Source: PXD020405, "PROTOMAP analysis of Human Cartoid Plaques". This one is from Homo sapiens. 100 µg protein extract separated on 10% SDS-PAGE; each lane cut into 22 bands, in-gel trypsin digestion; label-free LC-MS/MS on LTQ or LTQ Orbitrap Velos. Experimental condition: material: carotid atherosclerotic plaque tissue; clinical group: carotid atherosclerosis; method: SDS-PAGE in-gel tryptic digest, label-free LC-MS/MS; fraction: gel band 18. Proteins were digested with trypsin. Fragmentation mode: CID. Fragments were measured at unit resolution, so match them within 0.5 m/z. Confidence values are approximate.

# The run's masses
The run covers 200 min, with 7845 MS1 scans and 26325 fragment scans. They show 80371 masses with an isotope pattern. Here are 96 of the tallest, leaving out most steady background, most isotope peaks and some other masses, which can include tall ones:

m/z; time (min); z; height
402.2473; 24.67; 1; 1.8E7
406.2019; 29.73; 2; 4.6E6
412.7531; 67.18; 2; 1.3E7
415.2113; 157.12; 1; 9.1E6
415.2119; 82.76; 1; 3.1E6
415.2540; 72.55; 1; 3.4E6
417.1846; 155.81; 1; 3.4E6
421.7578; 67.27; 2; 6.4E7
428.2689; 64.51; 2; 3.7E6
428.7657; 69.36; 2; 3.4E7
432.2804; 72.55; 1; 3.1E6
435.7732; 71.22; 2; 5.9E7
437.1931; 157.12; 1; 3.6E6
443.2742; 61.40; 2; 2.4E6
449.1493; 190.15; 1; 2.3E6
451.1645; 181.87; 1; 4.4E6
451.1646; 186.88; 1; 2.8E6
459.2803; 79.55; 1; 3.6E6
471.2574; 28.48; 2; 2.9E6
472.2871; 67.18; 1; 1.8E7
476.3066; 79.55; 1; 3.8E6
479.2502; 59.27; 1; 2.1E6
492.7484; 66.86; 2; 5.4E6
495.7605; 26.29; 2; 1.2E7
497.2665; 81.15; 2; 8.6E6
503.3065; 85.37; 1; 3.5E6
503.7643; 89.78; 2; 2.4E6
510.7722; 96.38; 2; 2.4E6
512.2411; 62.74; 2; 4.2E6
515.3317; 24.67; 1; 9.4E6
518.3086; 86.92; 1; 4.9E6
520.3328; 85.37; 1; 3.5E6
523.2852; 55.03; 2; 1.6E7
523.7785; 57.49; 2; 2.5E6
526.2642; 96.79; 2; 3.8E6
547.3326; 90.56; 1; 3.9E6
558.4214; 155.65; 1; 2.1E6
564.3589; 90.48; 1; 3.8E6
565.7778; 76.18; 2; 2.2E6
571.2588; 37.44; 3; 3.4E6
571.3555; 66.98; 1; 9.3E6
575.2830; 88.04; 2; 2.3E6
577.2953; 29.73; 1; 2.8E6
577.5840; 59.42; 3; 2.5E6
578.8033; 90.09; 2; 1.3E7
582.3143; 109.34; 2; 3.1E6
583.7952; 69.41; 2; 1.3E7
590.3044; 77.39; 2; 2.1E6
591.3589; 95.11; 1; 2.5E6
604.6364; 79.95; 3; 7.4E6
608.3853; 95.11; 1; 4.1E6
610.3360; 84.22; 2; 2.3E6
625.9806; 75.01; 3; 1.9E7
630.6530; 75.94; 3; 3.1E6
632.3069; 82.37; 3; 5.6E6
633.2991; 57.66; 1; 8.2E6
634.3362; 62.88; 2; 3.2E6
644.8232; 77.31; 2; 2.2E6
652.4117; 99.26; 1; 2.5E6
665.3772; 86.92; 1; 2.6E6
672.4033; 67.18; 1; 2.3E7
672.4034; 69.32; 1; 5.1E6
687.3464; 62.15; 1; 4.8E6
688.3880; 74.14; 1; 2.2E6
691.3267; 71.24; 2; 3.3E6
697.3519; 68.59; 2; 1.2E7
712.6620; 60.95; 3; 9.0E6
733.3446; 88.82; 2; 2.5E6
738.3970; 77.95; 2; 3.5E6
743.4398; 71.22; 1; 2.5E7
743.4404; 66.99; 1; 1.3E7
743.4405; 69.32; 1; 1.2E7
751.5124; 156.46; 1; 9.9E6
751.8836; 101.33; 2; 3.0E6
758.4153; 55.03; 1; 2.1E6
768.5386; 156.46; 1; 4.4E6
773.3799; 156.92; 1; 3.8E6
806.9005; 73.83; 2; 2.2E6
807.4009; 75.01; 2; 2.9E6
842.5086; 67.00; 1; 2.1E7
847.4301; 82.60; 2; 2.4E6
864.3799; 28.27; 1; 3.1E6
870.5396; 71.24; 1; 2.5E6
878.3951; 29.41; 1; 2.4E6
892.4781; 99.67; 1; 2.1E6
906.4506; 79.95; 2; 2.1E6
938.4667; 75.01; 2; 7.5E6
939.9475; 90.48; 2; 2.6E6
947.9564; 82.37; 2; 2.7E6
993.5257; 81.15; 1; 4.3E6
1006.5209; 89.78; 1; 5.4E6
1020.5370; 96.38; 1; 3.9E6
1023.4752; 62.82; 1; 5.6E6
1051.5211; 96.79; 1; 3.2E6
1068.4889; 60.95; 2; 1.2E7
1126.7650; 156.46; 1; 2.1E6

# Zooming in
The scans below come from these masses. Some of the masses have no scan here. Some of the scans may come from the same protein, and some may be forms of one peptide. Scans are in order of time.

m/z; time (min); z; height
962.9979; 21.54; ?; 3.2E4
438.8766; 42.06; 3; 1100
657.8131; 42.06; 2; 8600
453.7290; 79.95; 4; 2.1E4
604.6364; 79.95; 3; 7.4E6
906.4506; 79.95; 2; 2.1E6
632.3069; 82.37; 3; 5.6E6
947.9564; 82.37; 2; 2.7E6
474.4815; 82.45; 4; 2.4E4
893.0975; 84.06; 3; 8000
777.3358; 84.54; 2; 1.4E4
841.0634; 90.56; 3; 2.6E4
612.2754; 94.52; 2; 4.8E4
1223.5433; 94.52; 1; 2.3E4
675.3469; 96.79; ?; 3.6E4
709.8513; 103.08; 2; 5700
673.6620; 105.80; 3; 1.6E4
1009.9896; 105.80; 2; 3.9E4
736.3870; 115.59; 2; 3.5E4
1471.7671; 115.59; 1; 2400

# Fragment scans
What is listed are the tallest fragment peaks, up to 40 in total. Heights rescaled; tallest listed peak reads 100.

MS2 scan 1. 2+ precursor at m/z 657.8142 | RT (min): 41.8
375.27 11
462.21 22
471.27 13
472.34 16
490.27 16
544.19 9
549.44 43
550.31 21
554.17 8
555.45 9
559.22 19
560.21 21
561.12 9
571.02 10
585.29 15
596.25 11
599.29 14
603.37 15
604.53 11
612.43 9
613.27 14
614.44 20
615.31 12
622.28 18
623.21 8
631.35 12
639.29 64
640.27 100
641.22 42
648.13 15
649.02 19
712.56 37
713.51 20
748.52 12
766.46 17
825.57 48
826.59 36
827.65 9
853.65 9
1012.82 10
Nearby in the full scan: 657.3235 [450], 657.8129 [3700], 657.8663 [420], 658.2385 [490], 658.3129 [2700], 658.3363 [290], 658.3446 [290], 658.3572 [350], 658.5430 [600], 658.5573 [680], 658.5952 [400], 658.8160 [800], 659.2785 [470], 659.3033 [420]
Potential peptides:
#1 SSQ[Deamidated]SVLYSSNNK | 90%
Protein: Immunoglobulin kappa variable 4-1 (IGKV4-1, P06312)
Assignments: 375.27 y3, 462.21 y4 or a5, 472.34 b5-18, 490.27 b5, 549.44 y5, 550.31 y5 13C, 571.02 y10^2, 585.29 b6-18, 603.37 b6, 614.44 y11^2, 649.02 prec-18^2, 712.56 y6, 713.51 y6 13C, 748.52 b7-18, 766.46 b7, 825.57 y7, 853.65 b8

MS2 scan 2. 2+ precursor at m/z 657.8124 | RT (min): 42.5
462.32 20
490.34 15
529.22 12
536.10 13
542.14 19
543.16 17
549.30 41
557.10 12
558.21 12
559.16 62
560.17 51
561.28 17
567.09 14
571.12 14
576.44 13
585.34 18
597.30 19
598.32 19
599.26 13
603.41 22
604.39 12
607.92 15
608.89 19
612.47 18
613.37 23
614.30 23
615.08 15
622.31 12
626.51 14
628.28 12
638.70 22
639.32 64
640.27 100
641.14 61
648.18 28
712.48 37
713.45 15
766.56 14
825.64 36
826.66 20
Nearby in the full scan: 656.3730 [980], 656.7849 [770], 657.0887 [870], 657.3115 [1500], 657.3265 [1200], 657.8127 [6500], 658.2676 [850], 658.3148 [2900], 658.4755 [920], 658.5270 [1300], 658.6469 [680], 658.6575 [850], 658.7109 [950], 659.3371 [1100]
Same precursor as scan 1. Recurring here: scan 1's b5, b6, b7, y5, y6 and y7.
Potential peptides:
#1 SSQ[Deamidated]SVLYSSNNK | 95%
Protein: Immunoglobulin kappa variable 4-1 (IGKV4-1, P06312)
Assignments: 462.32 y4, 490.34 b5, 549.30 y5, 585.34 b6-18, 603.41 b6, 712.48 y6, 713.45 y6 13C, 766.56 b7, 825.64 y7, 826.66 y7 13C

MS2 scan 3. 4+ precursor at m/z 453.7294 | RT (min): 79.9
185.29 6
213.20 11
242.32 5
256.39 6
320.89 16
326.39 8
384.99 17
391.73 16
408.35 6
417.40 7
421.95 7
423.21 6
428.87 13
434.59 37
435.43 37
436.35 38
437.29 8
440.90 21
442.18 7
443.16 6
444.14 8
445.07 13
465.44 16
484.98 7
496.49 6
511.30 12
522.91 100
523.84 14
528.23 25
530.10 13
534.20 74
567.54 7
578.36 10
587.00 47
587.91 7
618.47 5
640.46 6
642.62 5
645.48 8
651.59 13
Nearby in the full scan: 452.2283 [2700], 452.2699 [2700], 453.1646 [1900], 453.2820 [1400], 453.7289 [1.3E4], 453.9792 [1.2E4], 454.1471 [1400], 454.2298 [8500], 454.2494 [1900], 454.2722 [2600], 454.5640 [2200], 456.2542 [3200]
Potential peptides:
#1 IVLGQEQDSYGGKFDR | 99%
Protein: Serum amyloid P-component (APCS, P02743)
Assignments: 185.29 a2, 213.20 b2, 320.89 b6^2, 326.39 b3, 391.73 y10^3, 421.95 y7^2, 434.59 y11^3, 442.18 b8^2, 465.44 y8^2, 511.30 b5, 522.91 y9^2, 534.20 y14^3, 567.54 b10^2, 587.00 y10^2, 640.46 b6, 651.59 y11^2

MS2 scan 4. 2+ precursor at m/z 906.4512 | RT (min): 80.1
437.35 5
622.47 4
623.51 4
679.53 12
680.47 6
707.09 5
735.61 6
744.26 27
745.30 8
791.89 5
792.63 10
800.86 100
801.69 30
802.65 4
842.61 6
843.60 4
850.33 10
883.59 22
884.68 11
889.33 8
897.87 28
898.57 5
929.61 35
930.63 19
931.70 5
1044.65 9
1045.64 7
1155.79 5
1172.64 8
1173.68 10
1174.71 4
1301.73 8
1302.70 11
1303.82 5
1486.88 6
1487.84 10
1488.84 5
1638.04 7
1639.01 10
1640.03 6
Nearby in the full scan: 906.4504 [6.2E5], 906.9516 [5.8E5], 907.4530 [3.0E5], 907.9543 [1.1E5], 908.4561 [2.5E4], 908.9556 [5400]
Potential peptides:
#1 IVLGQEQDSYGGKFDR | 99%
Protein: Serum amyloid P-component (APCS, P02743)
Assignments: 437.35 y3, 679.53 y6, 680.47 y6 13C, 744.26 y13^2, 800.86 y14^2, 842.61 y7, 843.60 y7 13C, 850.33 y15^2, 883.59 b8, 884.68 b8 13C, 897.87 prec-18^2, 929.61 y8, 930.63 y8 13C, 1044.65 y9, 1045.64 y9 13C, 1155.79 y10-17, 1172.64 y10, 1173.68 b11-17, 1174.71 b11-17 13C, 1301.73 y11, 1486.88 y13, 1638.04 b15

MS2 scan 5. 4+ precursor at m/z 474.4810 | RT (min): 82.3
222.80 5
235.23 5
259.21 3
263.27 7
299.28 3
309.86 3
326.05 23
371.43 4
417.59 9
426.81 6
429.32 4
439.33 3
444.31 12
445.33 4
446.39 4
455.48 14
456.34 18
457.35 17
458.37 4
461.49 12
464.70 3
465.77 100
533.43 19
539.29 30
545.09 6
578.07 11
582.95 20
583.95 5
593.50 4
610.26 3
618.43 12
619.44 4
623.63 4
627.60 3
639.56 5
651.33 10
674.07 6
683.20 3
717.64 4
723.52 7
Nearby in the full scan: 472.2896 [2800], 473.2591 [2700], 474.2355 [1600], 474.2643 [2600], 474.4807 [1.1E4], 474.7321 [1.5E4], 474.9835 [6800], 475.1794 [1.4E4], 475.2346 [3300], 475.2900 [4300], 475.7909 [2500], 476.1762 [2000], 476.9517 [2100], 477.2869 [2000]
Potential peptides:
#1 TPSSASTVSVGSSETRGER | 90%
Protein: Tumor protein 63 (TP63, Q9H3D4)
Assignments: 444.31 b5, 445.33 b5 13C, 461.49 y8^2, 539.29 y10^2, 582.95 y11^2, 618.43 y5, 619.44 y5 13C

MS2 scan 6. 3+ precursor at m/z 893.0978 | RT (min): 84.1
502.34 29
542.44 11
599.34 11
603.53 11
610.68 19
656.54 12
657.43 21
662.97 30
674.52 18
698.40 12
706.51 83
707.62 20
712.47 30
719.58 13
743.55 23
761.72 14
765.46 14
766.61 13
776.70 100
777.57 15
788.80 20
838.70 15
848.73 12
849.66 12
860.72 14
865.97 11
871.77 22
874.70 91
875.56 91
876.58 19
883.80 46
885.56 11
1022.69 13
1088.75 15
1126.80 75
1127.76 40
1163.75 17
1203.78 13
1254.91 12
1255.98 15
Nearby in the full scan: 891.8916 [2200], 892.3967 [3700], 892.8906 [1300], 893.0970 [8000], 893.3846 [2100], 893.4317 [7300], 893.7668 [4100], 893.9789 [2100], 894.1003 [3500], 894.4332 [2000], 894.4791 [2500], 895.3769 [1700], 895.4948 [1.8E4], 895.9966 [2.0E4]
Potential peptides:
#1 RDDDGALHAAC[Propionamide]QVQPSATLDAAQPR | 35%
Protein: Extracellular superoxide dismutase [Cu-Zn] (SOD3, P08294), if the peptide is right
Assignments: 502.34 b4, 542.44 y5, 657.43 y6, 662.97 b12^2, 712.47 b13^2, 743.55 b7, 776.70 b14^2, 871.77 y8, 1022.69 b10, 1088.75 y21^2, 1126.80 y11, 1127.76 y11 13C, 1203.78 y23^2 or b23^2, 1254.91 y12

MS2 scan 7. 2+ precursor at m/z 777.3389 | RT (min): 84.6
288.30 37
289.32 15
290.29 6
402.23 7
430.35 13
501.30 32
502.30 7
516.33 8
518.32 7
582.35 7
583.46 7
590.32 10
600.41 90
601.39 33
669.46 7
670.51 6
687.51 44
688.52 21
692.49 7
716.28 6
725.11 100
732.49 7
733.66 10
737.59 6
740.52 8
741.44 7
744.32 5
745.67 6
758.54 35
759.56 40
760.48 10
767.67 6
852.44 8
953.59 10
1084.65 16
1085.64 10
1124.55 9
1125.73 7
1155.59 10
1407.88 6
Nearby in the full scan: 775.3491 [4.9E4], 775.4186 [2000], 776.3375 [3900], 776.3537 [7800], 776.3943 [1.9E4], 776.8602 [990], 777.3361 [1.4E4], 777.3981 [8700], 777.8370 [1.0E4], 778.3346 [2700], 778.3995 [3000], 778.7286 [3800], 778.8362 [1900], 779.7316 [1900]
Potential peptides:
#1 GLDIAMTDM[Oxidation]C[Carbamidomethyl]PGEK | 99%
Protein: Peptidyl-prolyl cis-trans isomerase FKBP7 (FKBP7, Q9Y680)
Assignments: 430.35 y4, 583.46 b6-18, 590.32 y5, 692.49 y12^2, 737.59 y6, 852.44 y7, 953.59 y8, 1084.65 y9, 1085.64 y9 13C, 1124.55 b10, 1125.73 b10 13C, 1155.59 y10

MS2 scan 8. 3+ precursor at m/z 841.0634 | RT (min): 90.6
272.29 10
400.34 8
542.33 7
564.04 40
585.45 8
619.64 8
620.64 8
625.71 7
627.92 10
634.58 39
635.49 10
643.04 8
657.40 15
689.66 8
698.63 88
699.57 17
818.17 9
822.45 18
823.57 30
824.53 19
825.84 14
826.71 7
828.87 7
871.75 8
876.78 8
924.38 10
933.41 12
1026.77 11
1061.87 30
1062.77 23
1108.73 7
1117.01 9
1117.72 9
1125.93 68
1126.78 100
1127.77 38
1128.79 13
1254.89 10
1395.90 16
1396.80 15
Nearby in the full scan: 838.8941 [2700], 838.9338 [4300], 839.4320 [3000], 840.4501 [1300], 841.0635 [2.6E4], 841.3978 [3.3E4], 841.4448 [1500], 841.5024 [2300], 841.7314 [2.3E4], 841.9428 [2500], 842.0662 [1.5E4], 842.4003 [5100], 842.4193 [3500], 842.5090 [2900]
Potential peptides:
#1 DDDGALHAAC[Propionamide]QVQPSATLDAAQPR | 35%
Protein: Extracellular superoxide dismutase [Cu-Zn] (SOD3, P08294), if the peptide is right
Assignments: 272.29 y2, 400.34 y3, 542.33 y5, 564.04 y11^2, 625.71 b12-18^2, 627.92 y12^2, 634.58 b12^2, 657.40 y6, 689.66 b13-18^2, 698.63 b13^2, 825.84 b16^2, 828.87 y15^2, 871.75 y8, 876.78 b17^2, 933.41 b18^2, 1061.87 b21^2, 1108.73 y11-18, 1125.93 b22^2, 1126.78 y11, 1127.77 y11 13C, 1254.89 y12, 1395.90 b13, 1396.80 b13 13C

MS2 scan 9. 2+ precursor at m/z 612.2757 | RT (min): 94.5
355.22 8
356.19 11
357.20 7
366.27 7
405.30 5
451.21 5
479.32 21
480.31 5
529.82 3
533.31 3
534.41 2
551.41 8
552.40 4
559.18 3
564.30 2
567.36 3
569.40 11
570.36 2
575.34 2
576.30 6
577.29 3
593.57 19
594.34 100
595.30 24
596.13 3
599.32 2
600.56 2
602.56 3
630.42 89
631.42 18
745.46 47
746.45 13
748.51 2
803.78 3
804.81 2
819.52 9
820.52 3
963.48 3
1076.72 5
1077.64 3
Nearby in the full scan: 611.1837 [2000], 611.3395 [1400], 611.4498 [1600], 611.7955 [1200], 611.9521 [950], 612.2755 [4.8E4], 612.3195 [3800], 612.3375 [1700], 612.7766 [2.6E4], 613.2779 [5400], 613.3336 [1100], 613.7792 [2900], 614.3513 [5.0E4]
Potential peptides:
#1 SYDLDPGAGSLE | 99%
Protein: Apolipoprotein F (APOF, Q13790)
Assignments: 366.27 b3, 405.30 y4, 479.32 b4, 480.31 b4 13C, 533.31 y6, 576.30 b5-18, 594.34 b5, 595.30 b5 13C, 630.42 y7, 631.42 y7 13C, 745.46 y8, 746.45 y8 13C, 748.51 b7, 819.52 b8, 820.52 b8 13C, 963.48 b10, 1076.72 b11, 1077.64 b11 13C

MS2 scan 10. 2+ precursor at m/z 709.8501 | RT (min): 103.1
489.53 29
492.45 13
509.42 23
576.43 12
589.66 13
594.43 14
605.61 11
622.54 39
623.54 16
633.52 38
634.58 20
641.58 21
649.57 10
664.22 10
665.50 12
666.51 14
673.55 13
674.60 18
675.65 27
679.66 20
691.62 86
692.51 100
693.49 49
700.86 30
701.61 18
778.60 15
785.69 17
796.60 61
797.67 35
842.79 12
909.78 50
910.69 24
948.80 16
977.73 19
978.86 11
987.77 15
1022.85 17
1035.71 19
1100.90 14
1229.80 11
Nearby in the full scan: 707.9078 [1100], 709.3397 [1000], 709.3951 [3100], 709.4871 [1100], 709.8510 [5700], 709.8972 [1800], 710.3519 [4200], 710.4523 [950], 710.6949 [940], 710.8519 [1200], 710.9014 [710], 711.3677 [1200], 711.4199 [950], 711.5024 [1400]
Potential peptides:
#1 AAVAASGLNTMLEGN | 70%
Protein: Transforming growth factor-beta-induced protein ig-h3 (TGFBI, Q15582), if the peptide is right
Assignments: 641.58 b8, 700.86 prec-18^2, 778.60 y7, 948.80 y9, 987.77 b11, 1035.71 y10, 1100.90 b12, 1229.80 b13

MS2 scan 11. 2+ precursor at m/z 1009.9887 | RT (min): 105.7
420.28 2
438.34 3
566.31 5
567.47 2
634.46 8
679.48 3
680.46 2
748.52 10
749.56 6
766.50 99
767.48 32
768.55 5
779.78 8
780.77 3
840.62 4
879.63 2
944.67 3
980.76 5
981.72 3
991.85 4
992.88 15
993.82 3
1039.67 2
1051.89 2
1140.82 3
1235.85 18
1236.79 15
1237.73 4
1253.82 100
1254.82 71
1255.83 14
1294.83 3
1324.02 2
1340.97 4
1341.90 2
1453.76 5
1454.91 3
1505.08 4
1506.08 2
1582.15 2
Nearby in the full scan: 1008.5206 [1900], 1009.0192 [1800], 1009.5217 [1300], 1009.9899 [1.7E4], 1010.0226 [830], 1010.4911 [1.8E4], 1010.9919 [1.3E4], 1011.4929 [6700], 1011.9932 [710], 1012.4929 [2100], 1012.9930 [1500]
Potential peptides:
#1 LGTDQPLDQATISLQM[Oxidation]GTN | 99%
Protein: Calponin-1 (CNN1, P51911)
Assignments: 420.28 y4-18, 438.34 y4, 566.31 y5, 679.48 y6, 748.52 y7-18, 766.50 y7, 767.48 y7 13C, 840.62 b8, 879.63 y8, 980.76 y9, 981.72 y9 13C, 1039.67 b10, 1140.82 b11, 1235.85 b12-18, 1253.82 b12, 1254.82 b12 13C, 1294.83 y12, 1340.97 b13, 1341.90 b13 13C, 1453.76 b14, 1454.91 b14 13C, 1505.08 y14, 1506.08 y14 13C, 1582.15 b15

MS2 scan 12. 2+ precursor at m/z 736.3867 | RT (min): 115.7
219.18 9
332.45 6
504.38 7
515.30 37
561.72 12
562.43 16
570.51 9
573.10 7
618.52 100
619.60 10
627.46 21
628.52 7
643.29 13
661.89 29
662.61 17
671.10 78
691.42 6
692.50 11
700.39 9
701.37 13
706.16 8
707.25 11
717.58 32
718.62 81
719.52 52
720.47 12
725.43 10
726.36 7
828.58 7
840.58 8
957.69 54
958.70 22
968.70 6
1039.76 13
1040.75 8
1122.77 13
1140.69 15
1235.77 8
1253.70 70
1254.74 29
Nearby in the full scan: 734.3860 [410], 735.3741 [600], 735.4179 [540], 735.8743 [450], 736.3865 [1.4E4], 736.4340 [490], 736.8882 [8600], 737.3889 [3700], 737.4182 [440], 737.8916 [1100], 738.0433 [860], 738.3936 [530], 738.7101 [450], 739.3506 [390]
Against scan 11, the neutral mass is about 547.20 Da lighter. The peaks in common include scan 11's b8, b11 and b12. Shifted by that mass: scan 11's y7 to 219.18 (y2 here), y8 to 332.45 (y3 here), y14 to 957.69 (y9 here).
Potential peptides:
#1 LGTDQPLDQATISL | 99%
Protein: Calponin-1 (CNN1, P51911)
Assignments: 219.18 y2, 332.45 y3, 504.38 y5, 515.30 b5, 725.43 b7, 840.58 b8, 957.69 y9, 958.70 y9 13C, 968.70 b9, 1122.77 b11-18, 1140.69 b11, 1235.77 b12-18, 1253.70 b12, 1254.74 b12 13C

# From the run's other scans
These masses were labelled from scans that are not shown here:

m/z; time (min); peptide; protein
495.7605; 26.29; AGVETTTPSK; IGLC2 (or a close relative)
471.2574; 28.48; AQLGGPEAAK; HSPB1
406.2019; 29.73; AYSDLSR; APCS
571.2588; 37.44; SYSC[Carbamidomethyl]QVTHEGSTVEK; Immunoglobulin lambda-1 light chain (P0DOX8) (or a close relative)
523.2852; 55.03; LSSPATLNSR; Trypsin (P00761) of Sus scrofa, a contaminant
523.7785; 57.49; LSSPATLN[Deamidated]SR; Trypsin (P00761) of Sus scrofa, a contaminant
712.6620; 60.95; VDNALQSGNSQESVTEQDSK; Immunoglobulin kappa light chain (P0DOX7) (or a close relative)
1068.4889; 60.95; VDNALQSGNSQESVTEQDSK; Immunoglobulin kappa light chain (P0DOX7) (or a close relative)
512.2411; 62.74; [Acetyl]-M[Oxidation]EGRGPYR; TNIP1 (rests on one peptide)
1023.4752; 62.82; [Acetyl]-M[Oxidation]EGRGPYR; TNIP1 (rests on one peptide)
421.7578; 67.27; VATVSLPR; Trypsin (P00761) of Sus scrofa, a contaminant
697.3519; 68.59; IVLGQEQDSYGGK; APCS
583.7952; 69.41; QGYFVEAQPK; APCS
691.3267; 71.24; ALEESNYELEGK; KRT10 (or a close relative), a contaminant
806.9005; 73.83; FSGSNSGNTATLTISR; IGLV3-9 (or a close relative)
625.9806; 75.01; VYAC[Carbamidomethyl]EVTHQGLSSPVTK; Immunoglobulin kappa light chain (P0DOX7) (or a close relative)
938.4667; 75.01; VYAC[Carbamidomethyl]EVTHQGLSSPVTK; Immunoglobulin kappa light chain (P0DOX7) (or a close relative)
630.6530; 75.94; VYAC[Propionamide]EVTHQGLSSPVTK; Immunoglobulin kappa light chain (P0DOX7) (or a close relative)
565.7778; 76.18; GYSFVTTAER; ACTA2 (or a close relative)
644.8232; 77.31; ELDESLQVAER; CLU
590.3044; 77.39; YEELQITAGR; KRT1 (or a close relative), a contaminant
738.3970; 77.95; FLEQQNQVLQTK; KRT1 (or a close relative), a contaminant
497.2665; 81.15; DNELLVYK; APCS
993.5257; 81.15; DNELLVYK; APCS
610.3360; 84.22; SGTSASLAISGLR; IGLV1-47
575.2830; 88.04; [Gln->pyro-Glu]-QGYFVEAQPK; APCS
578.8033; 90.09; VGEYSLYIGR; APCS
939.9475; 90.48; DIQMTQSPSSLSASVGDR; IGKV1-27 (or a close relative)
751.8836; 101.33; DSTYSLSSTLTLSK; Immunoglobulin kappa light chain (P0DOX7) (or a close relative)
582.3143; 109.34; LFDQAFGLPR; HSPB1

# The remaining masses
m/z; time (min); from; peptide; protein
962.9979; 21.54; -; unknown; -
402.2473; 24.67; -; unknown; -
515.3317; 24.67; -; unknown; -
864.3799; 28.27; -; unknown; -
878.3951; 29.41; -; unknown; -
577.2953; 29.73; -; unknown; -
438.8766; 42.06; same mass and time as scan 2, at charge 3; SSQ[Deamidated]SVLYSSNNK; IGKV4-1
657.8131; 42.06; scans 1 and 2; SSQ[Deamidated]SVLYSSNNK; IGKV4-1
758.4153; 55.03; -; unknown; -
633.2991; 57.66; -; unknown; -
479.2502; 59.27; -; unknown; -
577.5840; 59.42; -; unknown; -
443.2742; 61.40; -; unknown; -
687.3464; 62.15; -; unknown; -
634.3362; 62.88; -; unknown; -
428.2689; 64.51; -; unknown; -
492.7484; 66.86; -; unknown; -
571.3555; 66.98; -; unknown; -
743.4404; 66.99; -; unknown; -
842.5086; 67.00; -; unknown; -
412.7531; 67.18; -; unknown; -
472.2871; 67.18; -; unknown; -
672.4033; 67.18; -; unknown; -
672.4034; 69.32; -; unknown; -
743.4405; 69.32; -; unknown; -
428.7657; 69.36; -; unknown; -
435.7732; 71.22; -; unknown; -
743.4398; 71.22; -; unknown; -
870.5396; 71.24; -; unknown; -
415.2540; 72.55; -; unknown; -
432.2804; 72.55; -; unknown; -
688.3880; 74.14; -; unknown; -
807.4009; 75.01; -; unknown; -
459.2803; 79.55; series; probably an ethoxylated polymer, one of a series 44.026 Da apart in neutral mass; -
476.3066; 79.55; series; probably an ethoxylated polymer, one of a series 44.026 Da apart in neutral mass; -
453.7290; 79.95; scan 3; IVLGQEQDSYGGKFDR; APCS
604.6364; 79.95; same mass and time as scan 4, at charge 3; IVLGQEQDSYGGKFDR; APCS
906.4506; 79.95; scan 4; IVLGQEQDSYGGKFDR; APCS
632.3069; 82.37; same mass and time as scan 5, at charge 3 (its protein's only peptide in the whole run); TPSSASTVSVGSSETRGER; TP63 (rests on one peptide)
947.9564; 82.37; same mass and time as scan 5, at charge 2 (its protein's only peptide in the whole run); TPSSASTVSVGSSETRGER; TP63 (rests on one peptide)
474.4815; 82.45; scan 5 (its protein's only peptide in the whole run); TPSSASTVSVGSSETRGER; TP63 (rests on one peptide)
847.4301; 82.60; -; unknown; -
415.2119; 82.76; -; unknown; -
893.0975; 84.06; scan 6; RDDDGALHAAC[Propionamide]QVQPSATLDAAQPR (only a guess); SOD3, if the peptide is right
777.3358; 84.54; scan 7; GLDIAMTDM[Oxidation]C[Carbamidomethyl]PGEK; FKBP7
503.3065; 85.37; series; probably an ethoxylated polymer, one of a series 44.026 Da apart in neutral mass; -
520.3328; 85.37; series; probably an ethoxylated polymer, one of a series 44.026 Da apart in neutral mass; -
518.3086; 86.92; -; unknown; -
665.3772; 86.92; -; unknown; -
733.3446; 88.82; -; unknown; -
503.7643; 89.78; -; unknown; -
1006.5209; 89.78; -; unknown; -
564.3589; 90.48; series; probably an ethoxylated polymer, one of a series 44.026 Da apart in neutral mass; -
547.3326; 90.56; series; probably an ethoxylated polymer, one of a series 44.026 Da apart in neutral mass; -
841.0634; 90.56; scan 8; DDDGALHAAC[Propionamide]QVQPSATLDAAQPR (only a guess); SOD3, if the peptide is right
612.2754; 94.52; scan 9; SYDLDPGAGSLE; APOF
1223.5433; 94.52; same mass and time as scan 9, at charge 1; SYDLDPGAGSLE; APOF
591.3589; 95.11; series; probably an ethoxylated polymer, one of a series 44.026 Da apart in neutral mass; -
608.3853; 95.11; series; probably an ethoxylated polymer, one of a series 44.026 Da apart in neutral mass; -
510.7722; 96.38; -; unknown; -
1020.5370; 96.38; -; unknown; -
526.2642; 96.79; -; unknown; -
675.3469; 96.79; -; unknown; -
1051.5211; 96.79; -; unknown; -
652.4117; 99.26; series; probably an ethoxylated polymer, one of a series 44.026 Da apart in neutral mass; -
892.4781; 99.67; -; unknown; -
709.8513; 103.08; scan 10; AAVAASGLNTMLEGN (uncertain); TGFBI, if the peptide is right
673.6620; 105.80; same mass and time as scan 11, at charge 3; LGTDQPLDQATISLQM[Oxidation]GTN; CNN1
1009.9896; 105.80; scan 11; LGTDQPLDQATISLQM[Oxidation]GTN; CNN1
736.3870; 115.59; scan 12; LGTDQPLDQATISL; CNN1
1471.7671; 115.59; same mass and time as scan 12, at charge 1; LGTDQPLDQATISL; CNN1
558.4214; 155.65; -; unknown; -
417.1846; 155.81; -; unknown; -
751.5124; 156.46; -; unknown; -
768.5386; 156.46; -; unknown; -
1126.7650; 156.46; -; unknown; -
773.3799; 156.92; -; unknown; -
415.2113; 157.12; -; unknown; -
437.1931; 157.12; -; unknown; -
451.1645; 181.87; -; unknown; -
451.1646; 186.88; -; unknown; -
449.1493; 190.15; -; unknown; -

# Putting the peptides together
- Scans 11 and 12: 2 peptides of Calponin-1 (CNN1, P51911). These scans cover residues 193-211 of its 297 residues.